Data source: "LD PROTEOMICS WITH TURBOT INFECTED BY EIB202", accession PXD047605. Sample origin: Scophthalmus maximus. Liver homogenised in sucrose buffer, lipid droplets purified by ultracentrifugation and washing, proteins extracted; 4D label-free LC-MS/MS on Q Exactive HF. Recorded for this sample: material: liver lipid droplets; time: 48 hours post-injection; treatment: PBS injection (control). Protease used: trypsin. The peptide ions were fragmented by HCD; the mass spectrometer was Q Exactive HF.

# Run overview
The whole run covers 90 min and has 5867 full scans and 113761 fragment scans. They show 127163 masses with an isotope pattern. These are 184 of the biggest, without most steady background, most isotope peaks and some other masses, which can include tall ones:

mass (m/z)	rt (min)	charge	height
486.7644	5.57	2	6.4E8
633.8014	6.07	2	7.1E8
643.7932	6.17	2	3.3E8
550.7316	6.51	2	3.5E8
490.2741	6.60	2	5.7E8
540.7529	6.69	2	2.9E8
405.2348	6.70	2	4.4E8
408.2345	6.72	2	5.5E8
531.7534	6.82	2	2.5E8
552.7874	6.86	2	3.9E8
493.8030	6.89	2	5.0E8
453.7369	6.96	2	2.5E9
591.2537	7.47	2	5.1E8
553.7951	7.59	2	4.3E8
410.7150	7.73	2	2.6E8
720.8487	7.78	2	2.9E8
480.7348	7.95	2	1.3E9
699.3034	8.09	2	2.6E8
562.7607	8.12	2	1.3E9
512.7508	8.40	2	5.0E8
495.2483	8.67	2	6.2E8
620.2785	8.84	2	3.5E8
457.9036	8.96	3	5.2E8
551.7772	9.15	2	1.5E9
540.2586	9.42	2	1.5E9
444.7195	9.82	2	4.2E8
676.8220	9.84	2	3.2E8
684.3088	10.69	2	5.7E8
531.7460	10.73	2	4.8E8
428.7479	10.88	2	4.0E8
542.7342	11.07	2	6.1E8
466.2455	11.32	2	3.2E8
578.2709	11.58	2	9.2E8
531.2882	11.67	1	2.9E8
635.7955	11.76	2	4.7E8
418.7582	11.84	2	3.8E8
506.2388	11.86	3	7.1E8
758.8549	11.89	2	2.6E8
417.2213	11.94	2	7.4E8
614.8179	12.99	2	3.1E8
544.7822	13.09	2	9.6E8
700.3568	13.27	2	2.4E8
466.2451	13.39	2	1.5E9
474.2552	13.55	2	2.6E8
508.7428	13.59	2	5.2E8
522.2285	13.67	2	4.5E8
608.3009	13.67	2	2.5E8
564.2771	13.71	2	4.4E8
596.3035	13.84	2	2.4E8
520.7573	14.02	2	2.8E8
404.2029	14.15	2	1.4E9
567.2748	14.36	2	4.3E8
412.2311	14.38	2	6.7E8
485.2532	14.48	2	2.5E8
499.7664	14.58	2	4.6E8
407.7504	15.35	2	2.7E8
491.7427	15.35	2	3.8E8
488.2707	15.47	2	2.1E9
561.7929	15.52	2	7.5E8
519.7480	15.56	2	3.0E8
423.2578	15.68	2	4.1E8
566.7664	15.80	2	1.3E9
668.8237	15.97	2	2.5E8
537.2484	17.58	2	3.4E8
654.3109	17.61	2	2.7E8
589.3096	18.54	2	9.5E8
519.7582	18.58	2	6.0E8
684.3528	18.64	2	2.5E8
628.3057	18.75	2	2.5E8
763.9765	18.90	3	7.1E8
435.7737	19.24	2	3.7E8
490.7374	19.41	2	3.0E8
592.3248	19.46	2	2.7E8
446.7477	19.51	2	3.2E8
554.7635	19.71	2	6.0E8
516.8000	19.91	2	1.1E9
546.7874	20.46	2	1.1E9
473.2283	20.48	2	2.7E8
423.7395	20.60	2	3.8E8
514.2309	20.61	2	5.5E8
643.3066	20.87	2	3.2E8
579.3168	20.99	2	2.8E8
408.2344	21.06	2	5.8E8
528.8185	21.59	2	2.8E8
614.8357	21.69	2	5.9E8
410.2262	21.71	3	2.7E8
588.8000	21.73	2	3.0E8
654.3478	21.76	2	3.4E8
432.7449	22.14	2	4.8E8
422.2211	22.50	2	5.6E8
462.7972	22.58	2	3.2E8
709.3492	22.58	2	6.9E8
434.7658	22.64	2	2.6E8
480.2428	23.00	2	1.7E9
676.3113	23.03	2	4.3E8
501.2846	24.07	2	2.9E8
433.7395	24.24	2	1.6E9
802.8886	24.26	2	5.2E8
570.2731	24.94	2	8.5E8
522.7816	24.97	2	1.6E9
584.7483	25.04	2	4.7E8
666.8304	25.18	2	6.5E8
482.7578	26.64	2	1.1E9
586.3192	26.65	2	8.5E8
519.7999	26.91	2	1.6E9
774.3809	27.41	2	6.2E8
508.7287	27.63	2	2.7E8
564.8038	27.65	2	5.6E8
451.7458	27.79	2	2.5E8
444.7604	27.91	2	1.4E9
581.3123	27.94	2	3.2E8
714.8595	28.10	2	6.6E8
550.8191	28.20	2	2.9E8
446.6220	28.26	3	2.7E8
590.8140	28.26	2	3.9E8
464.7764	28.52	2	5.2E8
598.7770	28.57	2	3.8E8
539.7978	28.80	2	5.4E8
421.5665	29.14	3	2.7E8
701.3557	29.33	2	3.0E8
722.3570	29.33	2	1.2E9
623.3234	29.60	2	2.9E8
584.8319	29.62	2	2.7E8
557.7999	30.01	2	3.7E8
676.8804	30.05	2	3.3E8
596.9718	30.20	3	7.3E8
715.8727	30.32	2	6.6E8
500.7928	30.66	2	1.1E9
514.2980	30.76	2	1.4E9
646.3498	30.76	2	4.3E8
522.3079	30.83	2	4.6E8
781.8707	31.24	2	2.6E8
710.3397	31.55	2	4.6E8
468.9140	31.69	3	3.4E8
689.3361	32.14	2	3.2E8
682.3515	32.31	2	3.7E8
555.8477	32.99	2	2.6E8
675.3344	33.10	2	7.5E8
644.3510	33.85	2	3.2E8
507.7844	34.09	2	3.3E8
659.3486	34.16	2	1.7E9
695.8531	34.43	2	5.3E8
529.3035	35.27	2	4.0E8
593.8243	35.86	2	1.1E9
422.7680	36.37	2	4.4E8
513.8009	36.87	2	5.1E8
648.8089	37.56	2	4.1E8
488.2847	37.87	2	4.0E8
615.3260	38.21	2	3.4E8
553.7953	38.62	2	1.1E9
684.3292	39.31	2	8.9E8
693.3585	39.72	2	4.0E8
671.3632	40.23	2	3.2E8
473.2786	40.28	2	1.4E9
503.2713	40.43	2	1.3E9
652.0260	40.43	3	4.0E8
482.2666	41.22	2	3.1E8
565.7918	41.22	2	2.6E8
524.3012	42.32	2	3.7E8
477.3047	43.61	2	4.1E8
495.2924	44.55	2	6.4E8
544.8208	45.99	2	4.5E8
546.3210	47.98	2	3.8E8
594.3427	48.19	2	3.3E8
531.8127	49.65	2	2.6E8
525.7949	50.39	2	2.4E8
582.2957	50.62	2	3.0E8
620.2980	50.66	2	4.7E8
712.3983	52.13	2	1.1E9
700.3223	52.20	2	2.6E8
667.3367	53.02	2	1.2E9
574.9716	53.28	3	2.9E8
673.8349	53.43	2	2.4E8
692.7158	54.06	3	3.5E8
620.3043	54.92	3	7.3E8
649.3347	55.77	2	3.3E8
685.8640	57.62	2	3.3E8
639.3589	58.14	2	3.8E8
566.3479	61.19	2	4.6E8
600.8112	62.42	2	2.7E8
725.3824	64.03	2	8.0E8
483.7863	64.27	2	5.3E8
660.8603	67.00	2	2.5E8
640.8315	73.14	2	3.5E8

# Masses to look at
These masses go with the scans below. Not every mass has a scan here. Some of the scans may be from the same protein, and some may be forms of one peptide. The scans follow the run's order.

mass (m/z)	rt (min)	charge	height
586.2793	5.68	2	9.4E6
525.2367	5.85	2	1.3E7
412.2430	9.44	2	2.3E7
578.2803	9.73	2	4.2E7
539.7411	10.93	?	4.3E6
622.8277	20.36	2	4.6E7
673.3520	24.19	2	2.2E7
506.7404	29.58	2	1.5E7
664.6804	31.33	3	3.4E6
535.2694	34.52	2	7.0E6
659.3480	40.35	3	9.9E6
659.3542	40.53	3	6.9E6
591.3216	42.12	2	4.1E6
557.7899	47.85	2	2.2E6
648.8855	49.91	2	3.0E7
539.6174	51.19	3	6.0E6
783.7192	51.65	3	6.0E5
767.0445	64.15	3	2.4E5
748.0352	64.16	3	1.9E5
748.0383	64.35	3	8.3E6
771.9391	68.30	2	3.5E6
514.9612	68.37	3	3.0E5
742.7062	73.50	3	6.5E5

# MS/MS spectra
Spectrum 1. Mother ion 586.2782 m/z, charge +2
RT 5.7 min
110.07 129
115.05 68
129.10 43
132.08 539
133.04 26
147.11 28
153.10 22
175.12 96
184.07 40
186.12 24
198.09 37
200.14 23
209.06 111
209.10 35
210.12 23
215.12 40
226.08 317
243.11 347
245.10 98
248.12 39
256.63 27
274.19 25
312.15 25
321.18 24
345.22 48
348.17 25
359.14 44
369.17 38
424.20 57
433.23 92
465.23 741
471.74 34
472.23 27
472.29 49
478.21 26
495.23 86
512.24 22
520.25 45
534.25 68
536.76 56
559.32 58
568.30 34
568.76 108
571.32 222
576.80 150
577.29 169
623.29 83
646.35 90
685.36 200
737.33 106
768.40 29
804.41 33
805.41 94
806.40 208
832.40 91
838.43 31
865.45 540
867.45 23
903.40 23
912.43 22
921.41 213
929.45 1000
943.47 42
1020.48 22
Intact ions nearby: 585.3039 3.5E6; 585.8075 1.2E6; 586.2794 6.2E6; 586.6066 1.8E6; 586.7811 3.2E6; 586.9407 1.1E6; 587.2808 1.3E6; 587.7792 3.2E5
Assignments: y1 (175.12), y2 (274.19), y3 (345.22), y5 (571.32), y6 (685.36), y7 (832.40), y8 (929.45), y8^2 (465.23), b2 (243.11), y7-64 (768.40), y8-64 (865.45), y8-17 (912.43), y8-64^2 (433.23), y9-18^2 (520.25), b2-17 (226.08), a2 (215.12), internal PM[Oxidation] (245.10), internal PM[Oxidation]N (359.14)
Peptide: NQPM[Oxidation]NPEAVR
Confidence: secure
Source protein: Peroxisomal multifunctional enzyme type 2 (hsd17b4, A0A2U9BSZ8)
Looks chimeric with: HASQAQNVDC[Carbamidomethyl]SSPTVR (3+, m/z 586.27): b2 (209.10), b4 (424.20), y4 (472.29), b5 (495.23), y5 (559.32), b6 (623.29), y6 (646.35), b7 (737.33), y8 (921.41), y9 (1020.48)

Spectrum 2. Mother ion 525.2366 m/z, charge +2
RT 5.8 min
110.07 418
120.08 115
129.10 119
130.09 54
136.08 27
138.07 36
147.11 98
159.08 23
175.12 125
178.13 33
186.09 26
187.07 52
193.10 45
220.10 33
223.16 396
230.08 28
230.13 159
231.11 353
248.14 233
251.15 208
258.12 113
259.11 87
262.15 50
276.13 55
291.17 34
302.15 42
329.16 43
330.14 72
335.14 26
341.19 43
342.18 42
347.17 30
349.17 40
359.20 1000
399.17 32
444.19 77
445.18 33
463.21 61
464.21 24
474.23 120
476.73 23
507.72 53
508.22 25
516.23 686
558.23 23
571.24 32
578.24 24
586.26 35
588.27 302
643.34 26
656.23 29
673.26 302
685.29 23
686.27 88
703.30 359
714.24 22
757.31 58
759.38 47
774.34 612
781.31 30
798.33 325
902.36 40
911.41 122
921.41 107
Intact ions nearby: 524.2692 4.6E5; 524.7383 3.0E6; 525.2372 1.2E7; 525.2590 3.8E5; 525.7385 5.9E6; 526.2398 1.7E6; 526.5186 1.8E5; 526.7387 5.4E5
Assignments: y1 (175.12), y3 (359.20), y4 (474.23), y5 (588.27), y6 (703.30), y7 (774.34), y8 (921.41), b2 (276.13), b3 (347.17), y3-18 (341.19), y3-17 (342.18), y5-17 (571.24), y6-18 (685.29), y6-17 (686.27), y7-17 (757.31), b2-18 (258.12), b2-17 (259.11), b3-18 (329.16), b3-17 (330.14), b4-18 (444.19), b5-18 (558.23), b6-18 (673.26), a2 (248.14), prec-18^2 (516.23), internal AD-28 (159.08), internal AD (187.07), imm. F (120.08)
Peptide: QFADNDPSR
Confidence: secure
Source protein: Peroxisomal multifunctional enzyme type 2 (hsd17b4, A0A2U9BSZ8)
Looks chimeric with: HIGYDNSDK (2+, m/z 524.74): y1 (147.11), b2 (251.15), y3 (349.17), y4 (463.21), y5 (578.24), b5 (586.26), y7 (798.33), b8 (902.36), y8 (911.41)

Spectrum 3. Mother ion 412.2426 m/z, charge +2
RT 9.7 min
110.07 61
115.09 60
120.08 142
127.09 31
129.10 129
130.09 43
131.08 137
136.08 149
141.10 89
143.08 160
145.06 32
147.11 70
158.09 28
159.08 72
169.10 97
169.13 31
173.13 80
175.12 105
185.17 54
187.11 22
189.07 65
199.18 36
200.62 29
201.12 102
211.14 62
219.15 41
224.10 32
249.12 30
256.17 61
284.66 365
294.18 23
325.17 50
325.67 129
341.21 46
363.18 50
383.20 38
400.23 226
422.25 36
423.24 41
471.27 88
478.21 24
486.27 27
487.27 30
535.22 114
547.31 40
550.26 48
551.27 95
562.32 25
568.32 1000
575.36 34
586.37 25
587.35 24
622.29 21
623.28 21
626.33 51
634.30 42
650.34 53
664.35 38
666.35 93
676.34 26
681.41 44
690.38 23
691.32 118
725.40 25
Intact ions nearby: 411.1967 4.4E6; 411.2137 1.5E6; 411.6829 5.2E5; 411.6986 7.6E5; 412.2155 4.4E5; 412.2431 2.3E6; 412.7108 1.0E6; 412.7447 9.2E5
Assignments: y1 (175.12), y3 (400.23), y4 (471.27), y5 (568.32), y5^2 (284.66), y6 (681.41), y6^2 (341.21), b2 (143.08), b3 (256.17), y1-17 (158.09), y3-17 (383.20), a2 (115.09), internal PA-28 (141.10), internal PA (169.10), internal LP (211.14)
Peptide: AALPAPQR
Confidence: secure
Source protein: Peroxisomal multifunctional enzyme type 2 (hsd17b4, A0A2U9BSZ8)

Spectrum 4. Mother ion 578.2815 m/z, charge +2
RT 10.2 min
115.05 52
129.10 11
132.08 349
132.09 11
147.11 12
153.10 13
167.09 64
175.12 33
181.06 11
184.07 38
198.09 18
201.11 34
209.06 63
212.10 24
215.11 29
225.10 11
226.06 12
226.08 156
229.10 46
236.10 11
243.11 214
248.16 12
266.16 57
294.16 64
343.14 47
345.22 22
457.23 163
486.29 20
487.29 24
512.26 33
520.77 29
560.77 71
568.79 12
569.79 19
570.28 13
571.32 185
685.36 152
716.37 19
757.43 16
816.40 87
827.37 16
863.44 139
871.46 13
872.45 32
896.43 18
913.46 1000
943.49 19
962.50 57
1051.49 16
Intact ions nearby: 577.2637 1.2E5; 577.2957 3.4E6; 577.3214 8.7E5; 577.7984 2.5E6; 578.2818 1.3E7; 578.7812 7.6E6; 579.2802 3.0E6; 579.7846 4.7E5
Relative to scan 1, the neutral mass is about 15.99 Da lighter. The peaks in common include that scan's b2, y1, y3, y5 and y6. Shifted by that mass, divided by the ion's charge: that scan's y7 to 816.40, y8 to 913.46, y8^2 to 457.23.
Assignments: y1 (175.12), y3 (345.22), y5 (571.32), y6 (685.36), y7 (816.40), y8 (913.46), y8^2 (457.23), b2 (243.11), y8-17 (896.43), y9-18^2 (512.26), b2-18 (225.10), b2-17 (226.08), a2 (215.11), internal PM-28 (201.11), internal NP (212.10), internal PM (229.10), internal PMN (343.14)
Peptide: NQPMNPEAVR
Confidence: secure
Source protein: Peroxisomal multifunctional enzyme type 2 (hsd17b4, A0A2U9BSZ8)

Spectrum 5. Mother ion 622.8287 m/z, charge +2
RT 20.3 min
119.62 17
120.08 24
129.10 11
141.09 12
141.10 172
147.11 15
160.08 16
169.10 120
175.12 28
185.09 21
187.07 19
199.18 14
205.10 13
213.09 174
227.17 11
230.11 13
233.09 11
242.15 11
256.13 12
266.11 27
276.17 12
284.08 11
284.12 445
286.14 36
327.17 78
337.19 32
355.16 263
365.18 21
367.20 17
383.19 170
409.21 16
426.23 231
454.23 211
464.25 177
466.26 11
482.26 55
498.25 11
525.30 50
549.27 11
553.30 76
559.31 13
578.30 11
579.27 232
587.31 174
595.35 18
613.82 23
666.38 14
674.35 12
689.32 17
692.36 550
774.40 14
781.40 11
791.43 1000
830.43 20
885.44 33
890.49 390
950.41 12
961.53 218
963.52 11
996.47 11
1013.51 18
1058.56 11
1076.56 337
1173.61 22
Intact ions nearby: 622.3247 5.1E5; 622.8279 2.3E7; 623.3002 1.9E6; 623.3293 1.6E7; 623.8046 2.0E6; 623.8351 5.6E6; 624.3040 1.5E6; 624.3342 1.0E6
Assignments: y1 (175.12), y2 (276.17), y4 (464.25), y5 (579.27), y6 (692.36), y7 (791.43), y8 (890.49), y9 (961.53), y10 (1076.56), y11 (1173.61), y11^2 (587.31), b2 (169.10), b3 (284.12), b4 (355.16), b5 (454.23), b6 (553.30), b7 (666.38), b8 (781.40), y6-18 (674.35), y7-17 (774.40), y11-18^2 (578.30), b3-18 (266.11), a2 (141.10), a3 (256.13), a4 (327.17), a5 (426.23), a6 (525.30), prec-18^2 (613.82), internal PD-28 (185.09), internal DA (187.07), internal PD (213.09), internal DAV (286.14), internal PDAV (383.19), internal PDAVV (482.26), internal PDAVVI (595.35)
Peptide: APDAVVIDSTTR
Confidence: secure
Source protein: Peroxisomal multifunctional enzyme type 2 (hsd17b4, A0A2U9BSZ8)

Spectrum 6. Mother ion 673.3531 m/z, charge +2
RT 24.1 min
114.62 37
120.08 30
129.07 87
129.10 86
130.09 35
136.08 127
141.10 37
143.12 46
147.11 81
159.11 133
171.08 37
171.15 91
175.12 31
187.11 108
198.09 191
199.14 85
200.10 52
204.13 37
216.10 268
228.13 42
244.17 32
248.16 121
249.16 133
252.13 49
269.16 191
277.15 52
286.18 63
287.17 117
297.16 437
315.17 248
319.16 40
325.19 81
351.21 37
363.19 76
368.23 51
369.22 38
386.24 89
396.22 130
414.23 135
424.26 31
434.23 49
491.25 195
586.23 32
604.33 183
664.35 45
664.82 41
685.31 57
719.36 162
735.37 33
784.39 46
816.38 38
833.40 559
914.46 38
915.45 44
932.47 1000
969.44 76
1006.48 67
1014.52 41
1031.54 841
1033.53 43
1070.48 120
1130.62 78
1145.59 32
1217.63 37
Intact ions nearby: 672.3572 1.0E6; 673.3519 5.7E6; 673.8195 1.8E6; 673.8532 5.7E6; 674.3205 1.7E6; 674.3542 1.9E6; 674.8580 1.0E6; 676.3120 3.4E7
Assignments: y1 (147.11), y2 (248.16), y3 (363.19), y4 (434.23), y5 (491.25), y6 (604.33), y7 (719.36), y8 (833.40), y9 (932.47), y10 (1031.54), y12 (1217.63), b2 (129.07), b3 (216.10), b4 (315.17), b5 (414.23), y1-18 (129.10), y1-17 (130.09), y8-17 (816.38), y9-18 (914.46), y9-17 (915.45), y10-17 (1014.52), b3-18 (198.09), b4-18 (297.16), b5-18 (396.22), a4 (287.17), a5 (386.24), prec-18^2 (664.35), internal SV-28 (159.11), internal VV-28 (171.15), internal SV (187.11), internal VV (199.14), internal SVV (286.18)
Peptide: GASVVVNDLGADTK
Confidence: secure
Source protein: Peroxisomal multifunctional enzyme type 2 (hsd17b4, A0A2U9BSZ8)

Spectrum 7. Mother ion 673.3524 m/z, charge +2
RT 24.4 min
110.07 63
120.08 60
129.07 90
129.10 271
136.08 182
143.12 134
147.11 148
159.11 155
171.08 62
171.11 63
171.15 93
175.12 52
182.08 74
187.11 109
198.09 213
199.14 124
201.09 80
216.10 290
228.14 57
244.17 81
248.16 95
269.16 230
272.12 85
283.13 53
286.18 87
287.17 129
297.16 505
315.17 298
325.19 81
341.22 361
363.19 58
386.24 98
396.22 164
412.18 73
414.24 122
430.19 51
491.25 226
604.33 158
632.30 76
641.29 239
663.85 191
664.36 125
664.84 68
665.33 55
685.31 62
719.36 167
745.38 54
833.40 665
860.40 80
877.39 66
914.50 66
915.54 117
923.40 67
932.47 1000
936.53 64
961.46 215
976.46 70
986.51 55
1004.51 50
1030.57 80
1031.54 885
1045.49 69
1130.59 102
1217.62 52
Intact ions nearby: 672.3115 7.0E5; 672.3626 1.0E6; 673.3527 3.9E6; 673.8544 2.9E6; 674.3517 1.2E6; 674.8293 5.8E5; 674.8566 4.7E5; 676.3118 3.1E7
The same precursor as scan 6 and at about the same time. Recurring here: that scan's y2, y3, y5, y6, y7, y8, y9 and y10.
Assignments: y1 (147.11), y2 (248.16), y3 (363.19), y5 (491.25), y6 (604.33), y7 (719.36), y8 (833.40), y9 (932.47), y10 (1031.54), b2 (129.07), b3 (216.10), b4 (315.17), y1-18 (129.10), b3-18 (198.09), b4-18 (297.16), b5-18 (396.22), a4 (287.17), prec-17^2 (664.84), internal LG-28 (143.12), internal SV-28 (159.11), internal LG (171.11), internal VV-28 (171.15), internal SV (187.11), internal VV (199.14), internal SVV (286.18)
Peptide: GASVVVNDLGADTK
Confidence: secure
Source protein: Peroxisomal multifunctional enzyme type 2 (hsd17b4, A0A2U9BSZ8)

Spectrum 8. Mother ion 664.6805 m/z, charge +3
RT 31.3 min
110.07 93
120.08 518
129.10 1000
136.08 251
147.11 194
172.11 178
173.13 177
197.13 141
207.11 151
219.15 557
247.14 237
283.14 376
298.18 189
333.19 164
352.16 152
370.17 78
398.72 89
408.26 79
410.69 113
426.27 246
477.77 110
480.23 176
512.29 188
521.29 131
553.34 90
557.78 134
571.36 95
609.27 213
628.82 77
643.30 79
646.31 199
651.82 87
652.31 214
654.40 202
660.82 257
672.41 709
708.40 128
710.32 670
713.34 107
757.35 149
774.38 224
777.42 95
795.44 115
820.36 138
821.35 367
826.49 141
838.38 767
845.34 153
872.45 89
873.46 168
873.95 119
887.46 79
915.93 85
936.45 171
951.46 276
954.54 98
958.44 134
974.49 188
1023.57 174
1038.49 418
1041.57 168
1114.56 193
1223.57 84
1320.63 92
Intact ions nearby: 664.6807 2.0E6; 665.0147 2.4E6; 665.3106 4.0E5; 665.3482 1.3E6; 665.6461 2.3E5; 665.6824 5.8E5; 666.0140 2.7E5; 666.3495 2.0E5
Assignments: y1 (147.11), y2 (333.19), y3 (480.23), y4 (609.27), y5 (710.32), y6 (838.38), y7 (951.46), y8 (1038.49), y10 (1223.57), y11 (1320.63), y11^2 (660.82), y15^2 (873.46), b2 (247.14), b5 (571.36), b6 (672.41), b8 (826.49), b9 (954.54), b9^2 (477.77), b10 (1041.57), b10^2 (521.29), y1-18 (129.10), y6-64 (774.38), y6-18 (820.36), y6-17 (821.35), y6-18^2 (410.69), y7-64 (887.46), y8-64 (974.49), y11-64^2 (628.82), y11-18^2 (651.82), y11-17^2 (652.31), b6-18 (654.40), b10-18 (1023.57), a2 (219.15), internal PV (197.13), internal PGQ (283.14), internal PVT (298.18), internal PGQS (370.17), internal KPVT (426.27), imm. F (120.08)
Peptide: FVKPVTPGQSLQTEM[Oxidation]WK
Confidence: secure
Source protein: Peroxisomal multifunctional enzyme type 2 (hsd17b4, A0A2U9BSZ8)

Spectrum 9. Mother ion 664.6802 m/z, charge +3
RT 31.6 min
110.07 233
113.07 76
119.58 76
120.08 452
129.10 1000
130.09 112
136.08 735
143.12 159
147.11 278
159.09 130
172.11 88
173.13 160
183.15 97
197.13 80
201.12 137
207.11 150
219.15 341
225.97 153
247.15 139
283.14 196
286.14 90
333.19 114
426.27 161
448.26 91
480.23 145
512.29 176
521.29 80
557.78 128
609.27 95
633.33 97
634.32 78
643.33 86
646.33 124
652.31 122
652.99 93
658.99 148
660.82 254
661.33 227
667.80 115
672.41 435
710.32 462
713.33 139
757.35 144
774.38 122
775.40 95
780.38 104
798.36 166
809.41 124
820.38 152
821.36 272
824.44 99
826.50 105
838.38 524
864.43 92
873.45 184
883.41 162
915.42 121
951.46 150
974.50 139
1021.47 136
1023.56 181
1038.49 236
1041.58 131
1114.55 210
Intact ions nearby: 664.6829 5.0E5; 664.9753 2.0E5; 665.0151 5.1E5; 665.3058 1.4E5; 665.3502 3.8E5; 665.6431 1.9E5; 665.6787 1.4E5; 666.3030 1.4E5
The same precursor as scan 8 and at about the same time. Recurring here: scan 8's y3, y4, y5, y6, y7, y8, y11^2 and y15^2.
Assignments: y1 (147.11), y2 (333.19), y3 (480.23), y4 (609.27), y5 (710.32), y6 (838.38), y7 (951.46), y8 (1038.49), y11^2 (660.82), y14^2 (809.41), y15^2 (873.45), b2 (247.15), b6 (672.41), b8 (826.50), b10 (1041.58), b10^2 (521.29), y1-18 (129.10), y1-17 (130.09), y6-64 (774.38), y6-18 (820.38), y6-17 (821.36), y8-64 (974.50), y8-17 (1021.47), y11-17^2 (652.31), y15-18^2 (864.43), b10-18 (1023.56), b10-18^2 (512.29), a2 (219.15), internal VT-28 (173.13), internal PV (197.13), internal VT (201.12), internal PGQ (283.14), internal KPVT (426.27), imm. F (120.08), imm. W (159.09)
Peptide: FVKPVTPGQSLQTEM[Oxidation]WK
Confidence: secure
Source protein: Peroxisomal multifunctional enzyme type 2 (hsd17b4, A0A2U9BSZ8)

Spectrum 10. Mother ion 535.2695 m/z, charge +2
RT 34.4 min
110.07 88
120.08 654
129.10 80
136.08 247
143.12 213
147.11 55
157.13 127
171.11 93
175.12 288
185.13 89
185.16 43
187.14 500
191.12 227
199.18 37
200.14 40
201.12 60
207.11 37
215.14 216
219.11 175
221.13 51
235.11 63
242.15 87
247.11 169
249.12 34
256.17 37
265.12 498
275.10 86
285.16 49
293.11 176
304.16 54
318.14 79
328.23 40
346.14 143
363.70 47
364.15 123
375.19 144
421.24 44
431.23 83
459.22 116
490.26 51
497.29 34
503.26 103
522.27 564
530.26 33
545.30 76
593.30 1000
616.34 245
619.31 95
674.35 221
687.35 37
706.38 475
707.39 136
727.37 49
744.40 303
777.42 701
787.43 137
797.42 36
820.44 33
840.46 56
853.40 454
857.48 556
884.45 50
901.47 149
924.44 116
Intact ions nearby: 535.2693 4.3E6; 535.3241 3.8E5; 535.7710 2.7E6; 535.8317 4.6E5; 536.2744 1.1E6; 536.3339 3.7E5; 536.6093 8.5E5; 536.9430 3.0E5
Assignments: y1 (175.12), y2 (304.16), y3 (375.19), y4 (522.27), y5 (593.30), y7 (777.42), b2 (293.11), b3 (364.15), b2-18 (275.10), b3-18 (346.14), b4-18 (459.22), b5-18 (530.26), a2 (265.12), internal AL-28 (157.13), internal AL (185.13), internal AF-28 (191.12), internal YA-28 (207.11), internal AF (219.11), internal YA (235.11), internal ALA (256.17), imm. F (120.08), imm. Y (136.08)
Peptide: EYALAFAER
Confidence: secure
Source protein: Peroxisomal multifunctional enzyme type 2 (hsd17b4, A0A2U9BSZ8)

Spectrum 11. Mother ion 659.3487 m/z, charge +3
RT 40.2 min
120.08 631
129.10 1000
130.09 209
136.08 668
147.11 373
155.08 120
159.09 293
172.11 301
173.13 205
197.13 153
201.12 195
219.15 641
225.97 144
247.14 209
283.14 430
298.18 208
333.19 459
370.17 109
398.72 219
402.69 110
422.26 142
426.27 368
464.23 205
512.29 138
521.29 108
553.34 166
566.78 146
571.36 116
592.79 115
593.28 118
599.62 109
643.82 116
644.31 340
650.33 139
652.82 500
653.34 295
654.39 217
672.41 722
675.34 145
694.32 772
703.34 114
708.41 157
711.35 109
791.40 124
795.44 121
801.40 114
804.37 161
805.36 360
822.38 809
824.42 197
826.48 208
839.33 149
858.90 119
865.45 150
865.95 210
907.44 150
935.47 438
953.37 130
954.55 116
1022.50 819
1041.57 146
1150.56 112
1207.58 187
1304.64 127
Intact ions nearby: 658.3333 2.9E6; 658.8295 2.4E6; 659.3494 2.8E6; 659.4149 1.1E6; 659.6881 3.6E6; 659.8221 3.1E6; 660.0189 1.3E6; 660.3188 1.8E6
Relative to scan 9, the neutral mass is about 15.99 Da lighter. Recurring here: that scan's b2, b6, b8, b10, b10^2, y1 and y2. Moved by the same mass: scan 9's y3 to 464.23, y4 to 593.28, y5 to 694.32, y6 to 822.38, y7 to 935.47.
Assignments: y1 (147.11), y2 (333.19), y3 (464.23), y4 (593.28), y5 (694.32), y6 (822.38), y7 (935.47), y8 (1022.50), y9 (1150.56), y10 (1207.58), y11 (1304.64), y11^2 (652.82), y14^2 (801.40), y15^2 (865.45), b2 (247.14), b5 (571.36), b6 (672.41), b8 (826.48), b9 (954.55), b10 (1041.57), b10^2 (521.29), y1-18 (129.10), y1-17 (130.09), y6-18 (804.37), y6-17 (805.36), y6-18^2 (402.69), y9-18^2 (566.78), y11-18^2 (643.82), y11-17^2 (644.31), b6-18 (654.39), b10-18^2 (512.29), a2 (219.15), prec-18^3 (653.34), internal PG (155.08), internal VT-28 (173.13), internal PV (197.13), internal VT (201.12), internal PGQ (283.14), internal PVT (298.18), internal PGQS (370.17), internal KPVT (426.27), imm. F (120.08), imm. W (159.09), y15^2 13C (865.95)
Peptide: FVKPVTPGQSLQTEMWK
Confidence: secure
Source protein: Peroxisomal multifunctional enzyme type 2 (hsd17b4, A0A2U9BSZ8)

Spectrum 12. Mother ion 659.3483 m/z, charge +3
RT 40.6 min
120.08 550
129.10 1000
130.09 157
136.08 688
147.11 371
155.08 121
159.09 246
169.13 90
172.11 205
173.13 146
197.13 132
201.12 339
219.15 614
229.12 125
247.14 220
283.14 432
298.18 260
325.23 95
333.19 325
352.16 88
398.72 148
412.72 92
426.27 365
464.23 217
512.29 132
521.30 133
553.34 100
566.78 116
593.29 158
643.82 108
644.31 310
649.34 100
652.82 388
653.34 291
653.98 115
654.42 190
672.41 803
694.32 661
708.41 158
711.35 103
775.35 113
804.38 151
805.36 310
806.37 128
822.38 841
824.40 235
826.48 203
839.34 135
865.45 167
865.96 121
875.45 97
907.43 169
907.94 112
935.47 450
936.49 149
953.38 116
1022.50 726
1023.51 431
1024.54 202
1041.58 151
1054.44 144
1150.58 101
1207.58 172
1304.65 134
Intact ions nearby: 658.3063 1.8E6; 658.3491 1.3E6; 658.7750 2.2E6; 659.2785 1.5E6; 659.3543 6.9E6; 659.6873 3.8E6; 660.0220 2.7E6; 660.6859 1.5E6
The same precursor as scan 11 and at about the same time. The peaks in common include that scan's y5, y6, y7, y8, y10, y11, y11^2 and y15^2.
Assignments: y1 (147.11), y2 (333.19), y3 (464.23), y4 (593.29), y5 (694.32), y6 (822.38), y7 (935.47), y8 (1022.50), y10 (1207.58), y11 (1304.65), y11^2 (652.82), y15^2 (865.45), b2 (247.14), b6 (672.41), b8 (826.48), b10 (1041.58), b10^2 (521.30), y1-18 (129.10), y1-17 (130.09), y6-18 (804.38), y6-17 (805.36), y9-18^2 (566.78), y11-18^2 (643.82), y11-17^2 (644.31), b10-17 (1024.54), b10-18^2 (512.29), a2 (219.15), prec-18^3 (653.34), internal PG (155.08), internal PV-28 (169.13), internal VT-28 (173.13), internal PV (197.13), internal VT (201.12), internal PGQ (283.14), internal PVT (298.18), internal KPVT (426.27), imm. F (120.08), imm. W (159.09)
Peptide: FVKPVTPGQSLQTEMWK
Confidence: secure
Source protein: Peroxisomal multifunctional enzyme type 2 (hsd17b4, A0A2U9BSZ8)

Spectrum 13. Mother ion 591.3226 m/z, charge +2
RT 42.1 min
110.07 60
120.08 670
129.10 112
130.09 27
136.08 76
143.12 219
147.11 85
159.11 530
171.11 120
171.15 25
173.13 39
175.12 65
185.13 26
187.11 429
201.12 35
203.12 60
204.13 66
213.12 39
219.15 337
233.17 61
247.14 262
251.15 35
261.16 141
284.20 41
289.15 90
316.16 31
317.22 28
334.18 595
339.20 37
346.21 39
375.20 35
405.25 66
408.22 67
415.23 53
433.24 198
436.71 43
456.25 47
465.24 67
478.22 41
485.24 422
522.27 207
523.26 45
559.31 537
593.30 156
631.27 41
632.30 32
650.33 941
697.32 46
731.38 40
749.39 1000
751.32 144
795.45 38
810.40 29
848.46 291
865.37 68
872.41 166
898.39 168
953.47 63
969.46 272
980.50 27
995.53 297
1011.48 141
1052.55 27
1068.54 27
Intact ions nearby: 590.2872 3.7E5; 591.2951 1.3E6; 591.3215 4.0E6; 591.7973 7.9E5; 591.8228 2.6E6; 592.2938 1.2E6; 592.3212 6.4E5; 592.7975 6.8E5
Assignments: y1 (147.11), y2 (204.13), y3 (261.16), y4 (408.22), y5 (465.24), y6 (522.27), y7 (593.30), y8 (650.33), y9 (749.39), y9^2 (375.20), y10 (848.46), y11 (995.53), b2 (187.11), b3 (334.18), b4 (433.24), y1-18 (129.10), y1-17 (130.09), b3-18 (316.16), b4-18 (415.23), a2 (159.11), a4 (405.25), internal VF-28 (219.15), internal VF (247.14), internal VFV (346.21), imm. F (120.08)
Peptide: SVFVVGAGGFGGK
Confidence: secure
Source protein: Peroxisomal multifunctional enzyme type 2 (hsd17b4, A0A2U9BSZ8)

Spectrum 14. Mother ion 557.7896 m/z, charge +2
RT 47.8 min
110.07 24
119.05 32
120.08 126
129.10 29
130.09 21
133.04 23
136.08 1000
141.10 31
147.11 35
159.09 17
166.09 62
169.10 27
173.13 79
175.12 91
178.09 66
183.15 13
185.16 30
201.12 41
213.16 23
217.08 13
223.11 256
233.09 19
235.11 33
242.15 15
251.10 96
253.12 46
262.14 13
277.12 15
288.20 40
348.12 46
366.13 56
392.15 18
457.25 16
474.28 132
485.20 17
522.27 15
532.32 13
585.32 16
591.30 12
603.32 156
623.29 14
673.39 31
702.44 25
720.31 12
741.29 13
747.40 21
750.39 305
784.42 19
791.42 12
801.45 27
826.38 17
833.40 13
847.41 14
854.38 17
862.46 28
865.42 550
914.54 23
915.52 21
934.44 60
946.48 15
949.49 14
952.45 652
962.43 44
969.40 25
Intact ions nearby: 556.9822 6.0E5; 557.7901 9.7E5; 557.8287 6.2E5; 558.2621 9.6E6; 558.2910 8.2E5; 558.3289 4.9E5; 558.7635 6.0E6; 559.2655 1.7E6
Assignments: y1 (166.09), y2 (253.12), y6 (720.31), y7 (833.40), y8 (946.48), y9^2 (522.27), b2 (169.10), b5 (532.32), b7 (702.44), b8 (862.46), b9 (949.49), y2-18 (235.11), a2 (141.10), imm. H (110.07), imm. F (120.08), imm. C(cam) (133.04)
Peptide: APILHGLC[Carbamidomethyl]SF
Confidence: probable
Source protein: Peroxisomal multifunctional enzyme type 2 (hsd17b4, A0A2U9BSZ8)

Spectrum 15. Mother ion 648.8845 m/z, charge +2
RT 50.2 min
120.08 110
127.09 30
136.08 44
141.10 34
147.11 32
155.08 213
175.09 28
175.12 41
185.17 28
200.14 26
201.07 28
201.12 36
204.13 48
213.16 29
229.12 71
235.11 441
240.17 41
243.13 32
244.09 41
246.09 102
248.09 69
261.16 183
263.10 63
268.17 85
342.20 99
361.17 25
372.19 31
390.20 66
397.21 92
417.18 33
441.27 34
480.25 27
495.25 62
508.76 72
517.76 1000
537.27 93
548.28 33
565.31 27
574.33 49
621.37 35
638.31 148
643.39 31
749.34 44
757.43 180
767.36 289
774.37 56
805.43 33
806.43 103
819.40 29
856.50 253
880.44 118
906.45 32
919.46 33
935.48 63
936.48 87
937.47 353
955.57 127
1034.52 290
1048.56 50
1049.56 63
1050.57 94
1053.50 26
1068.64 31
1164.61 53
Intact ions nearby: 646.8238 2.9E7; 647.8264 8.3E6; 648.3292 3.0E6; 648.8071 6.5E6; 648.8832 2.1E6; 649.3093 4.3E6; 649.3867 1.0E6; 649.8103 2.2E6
Assignments: y1 (175.12), y6 (643.39), y7 (757.43), y8 (856.50), y9 (955.57), y10 (1068.64), b2 (229.12), b3 (342.20), b4 (441.27), a2 (201.12)
Peptide: IDIVVNNAGILR
Confidence: probable
Source protein: Peroxisomal multifunctional enzyme type 2 (hsd17b4, A0A2U9BSZ8)

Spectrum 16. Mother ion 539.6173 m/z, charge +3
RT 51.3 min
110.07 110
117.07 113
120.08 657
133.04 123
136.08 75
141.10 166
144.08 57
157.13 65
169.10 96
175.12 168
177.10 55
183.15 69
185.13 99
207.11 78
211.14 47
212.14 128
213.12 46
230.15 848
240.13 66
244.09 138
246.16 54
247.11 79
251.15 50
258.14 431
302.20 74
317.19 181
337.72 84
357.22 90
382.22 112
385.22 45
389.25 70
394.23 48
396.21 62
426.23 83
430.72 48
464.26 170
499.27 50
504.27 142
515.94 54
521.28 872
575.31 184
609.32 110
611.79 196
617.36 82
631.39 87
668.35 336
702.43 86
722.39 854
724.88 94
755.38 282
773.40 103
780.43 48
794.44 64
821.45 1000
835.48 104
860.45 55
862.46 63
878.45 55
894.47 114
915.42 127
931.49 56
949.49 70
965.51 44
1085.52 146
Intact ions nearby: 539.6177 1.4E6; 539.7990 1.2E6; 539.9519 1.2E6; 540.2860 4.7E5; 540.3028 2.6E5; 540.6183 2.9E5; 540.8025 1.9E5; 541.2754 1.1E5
Compared with scan 14, the neutral mass is about 502.27 Da heavier. The peaks in common include scan 14's b2, b7, b8 and b9. Shifted by that mass, divided by the ion's charge: scan 14's y1 to 668.35 (y6 here), y2 to 755.38 (y7 here), y9^2 to 773.40 (y14^2 here).
Assignments: y1 (175.12), y2 (246.16), y3 (317.19), y4 (464.26), y5 (521.28), y6 (668.35), y7 (755.38), y8 (915.42), y10 (1085.52), y11^2 (611.79), y13^2 (724.88), y14^2 (773.40), y14^3 (515.94), b2 (169.10), b7 (702.43), b8 (862.46), b9 (949.49), b9-18 (931.49), a2 (141.10), internal PILHGL (631.39), imm. H (110.07), imm. F (120.08), imm. C(cam) (133.04)
Peptide: APILHGLC[Carbamidomethyl]SFGFAAR
Confidence: secure
Source protein: Peroxisomal multifunctional enzyme type 2 (hsd17b4, A0A2U9BSZ8)

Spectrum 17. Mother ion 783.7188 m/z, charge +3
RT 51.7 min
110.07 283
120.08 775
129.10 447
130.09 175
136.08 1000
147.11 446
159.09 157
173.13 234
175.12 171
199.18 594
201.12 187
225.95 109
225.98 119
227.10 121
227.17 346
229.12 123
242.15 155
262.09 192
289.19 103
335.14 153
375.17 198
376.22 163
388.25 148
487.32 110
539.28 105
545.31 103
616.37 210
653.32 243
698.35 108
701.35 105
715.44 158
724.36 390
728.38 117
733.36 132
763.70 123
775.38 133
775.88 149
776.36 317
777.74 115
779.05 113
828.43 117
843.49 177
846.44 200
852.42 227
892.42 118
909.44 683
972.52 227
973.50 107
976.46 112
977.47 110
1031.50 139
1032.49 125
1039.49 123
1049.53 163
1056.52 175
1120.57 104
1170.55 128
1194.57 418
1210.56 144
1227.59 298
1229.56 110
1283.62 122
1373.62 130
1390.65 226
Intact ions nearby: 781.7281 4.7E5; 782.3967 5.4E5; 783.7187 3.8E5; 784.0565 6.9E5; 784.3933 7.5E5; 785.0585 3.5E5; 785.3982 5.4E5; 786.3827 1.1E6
Assignments: y1 (147.11), y3 (289.19), y4 (376.22), y5 (539.28), y6 (653.32), y7 (724.36), y8 (852.42), y9 (909.44), y10 (1056.52), y11 (1170.55), y12 (1227.59), y13 (1390.65), b2 (227.17), b9 (846.44), y1-18 (129.10), y1-17 (130.09), y2-17 (201.12), y9-17 (892.42), y10-17 (1039.49), y12-17 (1210.56), y13-17 (1373.62), b9-18 (828.43), a2 (199.18), internal AGI (242.15), internal YGN (335.14), imm. F (120.08), imm. Y (136.08)
Peptide: IIMTTSAAGIYGNFGQANYSAAK
Confidence: probable
Source protein: Peroxisomal multifunctional enzyme type 2 (hsd17b4, A0A2U9BSZ8)
Looks chimeric with: ESALTNEEMGSDLEQVEVLQK (3+, m/z 783.71): y3 (388.25), y4 (487.32), y5 (616.37), y6 (715.44), y7 (843.49)

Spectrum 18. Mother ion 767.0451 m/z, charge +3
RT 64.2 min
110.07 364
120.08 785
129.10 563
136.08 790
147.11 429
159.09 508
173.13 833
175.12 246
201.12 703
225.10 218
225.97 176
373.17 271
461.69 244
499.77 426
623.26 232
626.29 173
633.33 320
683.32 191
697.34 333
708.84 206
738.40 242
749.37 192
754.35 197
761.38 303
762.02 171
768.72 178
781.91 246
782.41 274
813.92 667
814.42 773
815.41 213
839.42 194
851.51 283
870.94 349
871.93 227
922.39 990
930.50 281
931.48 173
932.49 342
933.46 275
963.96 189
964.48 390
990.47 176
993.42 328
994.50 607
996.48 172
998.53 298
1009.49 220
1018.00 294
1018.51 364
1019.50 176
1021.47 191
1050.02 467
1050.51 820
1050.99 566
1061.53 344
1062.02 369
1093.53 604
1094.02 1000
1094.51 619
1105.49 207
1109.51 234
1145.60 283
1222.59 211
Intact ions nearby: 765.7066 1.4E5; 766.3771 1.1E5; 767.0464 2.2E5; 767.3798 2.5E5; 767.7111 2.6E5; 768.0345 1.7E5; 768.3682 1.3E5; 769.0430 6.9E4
Assignments: y1 (147.11), y6 (626.29), y7 (697.34), y10 (994.50), y11 (1109.51), y12 (1222.59), y13^2 (708.84), y15^2 (813.92), y16^2 (870.94), y19^2 (1050.02), y20^2 (1093.53), b2 (201.12), b4 (373.17), y1-18 (129.10), y7-64 (633.33), y10-64 (930.50), y19-64^2 (1018.00), a2 (173.13), prec-17^3 (761.38), imm. H (110.07), imm. F (120.08), imm. W (159.09), y15^2 13C (814.42), y20^2 13C (1094.02)
Peptide: LSGDWNPLH[Carbamidomethyl]IDPSIAAM[Oxidation]GGFK
Confidence: probable
Source protein: Peroxisomal multifunctional enzyme type 2 (hsd17b4, A0A2U9BSZ8)

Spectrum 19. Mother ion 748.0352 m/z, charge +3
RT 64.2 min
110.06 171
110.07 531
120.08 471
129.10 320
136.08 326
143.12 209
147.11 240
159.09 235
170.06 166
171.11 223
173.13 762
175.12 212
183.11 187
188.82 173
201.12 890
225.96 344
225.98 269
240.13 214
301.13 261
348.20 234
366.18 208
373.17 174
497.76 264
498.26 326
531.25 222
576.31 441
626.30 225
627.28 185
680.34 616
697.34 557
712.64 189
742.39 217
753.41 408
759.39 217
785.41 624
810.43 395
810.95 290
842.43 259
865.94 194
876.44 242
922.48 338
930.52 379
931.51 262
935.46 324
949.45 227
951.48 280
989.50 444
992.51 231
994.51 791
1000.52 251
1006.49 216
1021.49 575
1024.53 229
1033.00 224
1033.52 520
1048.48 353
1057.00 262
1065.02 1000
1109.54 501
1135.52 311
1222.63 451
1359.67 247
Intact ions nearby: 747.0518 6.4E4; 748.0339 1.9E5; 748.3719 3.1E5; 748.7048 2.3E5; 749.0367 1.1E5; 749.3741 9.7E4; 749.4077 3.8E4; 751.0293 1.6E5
Relative to scan 18, this peptide measures about 57.03 Da lighter. Shared peaks include that scan's b2, b4, y1, y6, y7, y10 and y11. Moved by the same mass, divided by the ion's charge: that scan's y15^2 to 785.41, y16^2 to 842.43, y19^2 to 1021.49, y20^2 to 1065.02.
Assignments: y1 (147.11), y6 (626.30), y7 (697.34), y8 (810.43), y10 (994.51), y10^2 (497.76), y11 (1109.54), y12 (1222.63), y13 (1359.67), y13^2 (680.34), y15^2 (785.41), y16^2 (842.43), y17^2 (935.46), y19^2 (1021.49), y20^2 (1065.02), b2 (201.12), b4 (373.17), b20^2 (1048.48), y1-18 (129.10), y15-64^2 (753.41), y19-64^2 (989.50), b2-18 (183.11), b3-18 (240.13), a2 (173.13), internal WN (301.13), internal PLH (348.20), internal HID (366.18), imm. H (110.07), imm. F (120.08), imm. W (159.09)
Peptide: LSGDWNPLHIDPSIAAM[Oxidation]GGFK
Confidence: secure
Source protein: Peroxisomal multifunctional enzyme type 2 (hsd17b4, A0A2U9BSZ8)

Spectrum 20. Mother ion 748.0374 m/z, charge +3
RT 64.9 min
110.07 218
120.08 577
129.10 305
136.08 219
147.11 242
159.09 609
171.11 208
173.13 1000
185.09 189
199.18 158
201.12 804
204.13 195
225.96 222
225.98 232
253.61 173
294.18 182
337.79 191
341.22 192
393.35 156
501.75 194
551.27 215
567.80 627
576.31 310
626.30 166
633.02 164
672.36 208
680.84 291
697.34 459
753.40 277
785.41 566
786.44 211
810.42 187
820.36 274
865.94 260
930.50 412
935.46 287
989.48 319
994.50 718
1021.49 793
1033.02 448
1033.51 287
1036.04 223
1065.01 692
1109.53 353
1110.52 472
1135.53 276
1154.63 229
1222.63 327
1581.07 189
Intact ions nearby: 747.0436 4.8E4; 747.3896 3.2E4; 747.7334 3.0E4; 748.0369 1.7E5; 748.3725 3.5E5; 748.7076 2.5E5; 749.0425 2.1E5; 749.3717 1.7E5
The same precursor as scan 19. Recurring here: that scan's y8, y10, y11, y12, y15^2, y17^2, y19^2 and y20^2.
Assignments: y1 (147.11), y2 (294.18), y6 (626.30), y7 (697.34), y8 (810.42), y10 (994.50), y11 (1109.53), y12 (1222.63), y15^2 (785.41), y17^2 (935.46), y19^2 (1021.49), y20^2 (1065.01), b2 (201.12), y1-18 (129.10), y20-64^2 (1033.02), b9-18^2 (501.75), a2 (173.13), internal PS (185.09), internal PLHID (576.31), imm. H (110.07), imm. F (120.08), imm. W (159.09)
Peptide: LSGDWNPLHIDPSIAAM[Oxidation]GGFK
Confidence: secure
Source protein: Peroxisomal multifunctional enzyme type 2 (hsd17b4, A0A2U9BSZ8)

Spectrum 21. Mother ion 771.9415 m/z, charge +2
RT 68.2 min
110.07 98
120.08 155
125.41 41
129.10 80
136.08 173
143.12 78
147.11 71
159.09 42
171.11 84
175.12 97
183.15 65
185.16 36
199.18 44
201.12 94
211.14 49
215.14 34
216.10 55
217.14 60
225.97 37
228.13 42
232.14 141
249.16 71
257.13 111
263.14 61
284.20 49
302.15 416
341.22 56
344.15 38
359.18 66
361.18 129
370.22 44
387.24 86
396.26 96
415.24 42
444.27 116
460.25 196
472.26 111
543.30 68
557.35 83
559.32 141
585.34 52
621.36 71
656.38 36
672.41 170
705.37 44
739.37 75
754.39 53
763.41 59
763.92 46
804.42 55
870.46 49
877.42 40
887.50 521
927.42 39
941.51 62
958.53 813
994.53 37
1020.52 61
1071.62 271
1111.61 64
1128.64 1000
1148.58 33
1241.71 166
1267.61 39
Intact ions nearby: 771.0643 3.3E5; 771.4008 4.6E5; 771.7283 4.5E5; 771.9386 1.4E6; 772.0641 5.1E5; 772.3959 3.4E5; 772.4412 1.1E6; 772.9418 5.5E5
Assignments: y1 (175.12), y2 (232.14), y3 (361.18), y4 (460.25), y5 (559.32), y6 (672.41), y8 (887.50), y9 (958.53), y10 (1071.62), y11 (1128.64), y12 (1241.71), y12^2 (621.36), b2 (171.11), b3 (302.15), b4 (415.24), b5 (472.26), b6 (585.34), b7 (656.38), y9-17 (941.51), y11-17 (1111.61), a2 (143.12), a4 (387.24), a5 (444.27), a6 (557.35), internal TL (215.14), internal NT (216.10), internal LGL (284.20), internal GMLG (359.18)
Peptide: LGMLGLANTLVVEGR
Confidence: secure
Source protein: Peroxisomal multifunctional enzyme type 2 (hsd17b4, A0A2U9BSZ8)

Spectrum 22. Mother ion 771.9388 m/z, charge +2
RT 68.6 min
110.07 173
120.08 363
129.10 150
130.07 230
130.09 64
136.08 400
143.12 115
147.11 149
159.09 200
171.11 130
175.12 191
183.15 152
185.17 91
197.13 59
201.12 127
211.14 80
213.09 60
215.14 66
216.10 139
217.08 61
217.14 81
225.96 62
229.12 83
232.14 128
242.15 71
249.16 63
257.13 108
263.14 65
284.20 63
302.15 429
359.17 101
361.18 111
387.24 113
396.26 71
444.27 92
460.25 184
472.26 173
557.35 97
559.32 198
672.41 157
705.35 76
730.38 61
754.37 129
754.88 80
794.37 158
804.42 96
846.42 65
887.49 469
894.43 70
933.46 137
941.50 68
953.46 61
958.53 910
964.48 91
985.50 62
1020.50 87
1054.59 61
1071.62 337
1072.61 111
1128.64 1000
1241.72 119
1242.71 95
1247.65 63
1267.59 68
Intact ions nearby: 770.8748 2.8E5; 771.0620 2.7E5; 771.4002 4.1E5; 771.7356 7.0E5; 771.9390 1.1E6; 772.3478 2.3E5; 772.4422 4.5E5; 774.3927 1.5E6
Same precursor as scan 21 and at about the same time. The peaks in common include that scan's y4, y5, y6, y8, y9, y10, y11 and y12.
Assignments: y1 (175.12), y2 (232.14), y3 (361.18), y4 (460.25), y5 (559.32), y6 (672.41), y8 (887.49), y9 (958.53), y10 (1071.62), y11 (1128.64), y12 (1241.72), b2 (171.11), b3 (302.15), b5 (472.26), y9-17 (941.50), y10-17 (1054.59), a2 (143.12), a5 (444.27), internal TL-18 (197.13), internal VE-28 (201.12), internal TL (215.14), internal NT (216.10), internal VE (229.12), internal GLA (242.15), internal LGL (284.20), internal GMLG (359.17)
Peptide: LGMLGLANTLVVEGR
Confidence: secure
Source protein: Peroxisomal multifunctional enzyme type 2 (hsd17b4, A0A2U9BSZ8)

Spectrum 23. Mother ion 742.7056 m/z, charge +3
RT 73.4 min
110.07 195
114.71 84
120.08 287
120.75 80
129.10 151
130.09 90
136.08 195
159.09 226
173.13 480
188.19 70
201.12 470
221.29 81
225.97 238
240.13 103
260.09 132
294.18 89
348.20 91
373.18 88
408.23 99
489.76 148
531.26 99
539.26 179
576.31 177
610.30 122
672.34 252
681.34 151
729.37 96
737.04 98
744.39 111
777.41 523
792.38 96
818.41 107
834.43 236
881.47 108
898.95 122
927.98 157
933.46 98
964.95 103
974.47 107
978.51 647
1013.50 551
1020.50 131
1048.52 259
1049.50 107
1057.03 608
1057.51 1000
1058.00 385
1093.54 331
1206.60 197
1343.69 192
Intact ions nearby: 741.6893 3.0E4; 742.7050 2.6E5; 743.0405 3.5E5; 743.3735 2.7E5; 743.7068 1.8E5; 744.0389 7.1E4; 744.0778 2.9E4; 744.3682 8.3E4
Relative to scan 19, this peptide measures about 15.99 Da lighter. The peaks in common include that scan's b2 and b4. Shifted by that mass, divided by the ion's charge: that scan's y6 to 610.30, y7 to 681.34, y10 to 978.51, y10^2 to 489.76, y11 to 1093.54.
Assignments: y2 (294.18), y4 (408.23), y5 (539.26), y6 (610.30), y7 (681.34), y10 (978.51), y10^2 (489.76), y11 (1093.54), y12 (1206.60), y13 (1343.69), y13^2 (672.34), y15^2 (777.41), y16^2 (834.43), y19^2 (1013.50), y20^2 (1057.03), b2 (201.12), b4 (373.18), b9 (1020.50), y1-18 (129.10), y1-17 (130.09), y20-17^2 (1048.52), b3-18 (240.13), a2 (173.13), prec-17^3 (737.04), internal SGD (260.09), internal PLH (348.20), imm. H (110.07), imm. F (120.08), imm. W (159.09)
Peptide: LSGDWNPLHIDPSIAAMGGFK
Confidence: secure
Source protein: Peroxisomal multifunctional enzyme type 2 (hsd17b4, A0A2U9BSZ8)

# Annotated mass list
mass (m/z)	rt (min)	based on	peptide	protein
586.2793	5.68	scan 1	NQPM[Oxidation]NPEAVR	hsd17b4
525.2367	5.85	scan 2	QFADNDPSR	hsd17b4
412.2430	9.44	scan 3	AALPAPQR	hsd17b4
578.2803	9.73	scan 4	NQPMNPEAVR	hsd17b4
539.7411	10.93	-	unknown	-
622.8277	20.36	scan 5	APDAVVIDSTTR	hsd17b4
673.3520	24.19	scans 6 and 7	GASVVVNDLGADTK	hsd17b4
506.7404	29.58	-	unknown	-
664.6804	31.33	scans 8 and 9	FVKPVTPGQSLQTEM[Oxidation]WK	hsd17b4
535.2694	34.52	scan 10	EYALAFAER	hsd17b4
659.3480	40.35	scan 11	FVKPVTPGQSLQTEMWK	hsd17b4
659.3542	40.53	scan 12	FVKPVTPGQSLQTEMWK	hsd17b4
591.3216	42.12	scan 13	SVFVVGAGGFGGK	hsd17b4
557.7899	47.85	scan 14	APILHGLC[Carbamidomethyl]SF	hsd17b4
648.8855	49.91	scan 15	IDIVVNNAGILR	hsd17b4
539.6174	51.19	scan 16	APILHGLC[Carbamidomethyl]SFGFAAR	hsd17b4
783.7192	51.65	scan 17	IIMTTSAAGIYGNFGQANYSAAK	hsd17b4
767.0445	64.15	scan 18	LSGDWNPLH[Carbamidomethyl]IDPSIAAM[Oxidation]GGFK	hsd17b4
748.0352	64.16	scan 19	LSGDWNPLHIDPSIAAM[Oxidation]GGFK	hsd17b4
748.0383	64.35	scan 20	LSGDWNPLHIDPSIAAM[Oxidation]GGFK	hsd17b4
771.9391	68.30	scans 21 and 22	LGMLGLANTLVVEGR	hsd17b4
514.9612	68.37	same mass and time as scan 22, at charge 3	LGMLGLANTLVVEGR	hsd17b4
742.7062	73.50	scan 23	LSGDWNPLHIDPSIAAMGGFK	hsd17b4

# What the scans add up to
- Scans 1, 2, 3, 4, 5, 6, 7, 8, 9, 10, 11, 12, 13, 14, 15, 16, 17, 18, 19, 20, 21, 22 and 23: 14 peptides of Peroxisomal multifunctional enzyme type 2 (hsd17b4, A0A2U9BSZ8). These scans cover residues 22-44, 91-102, 144-181, 259-268, 458-470, 478-497, 505-540, 545-553 and 561-577 of its 734 residues.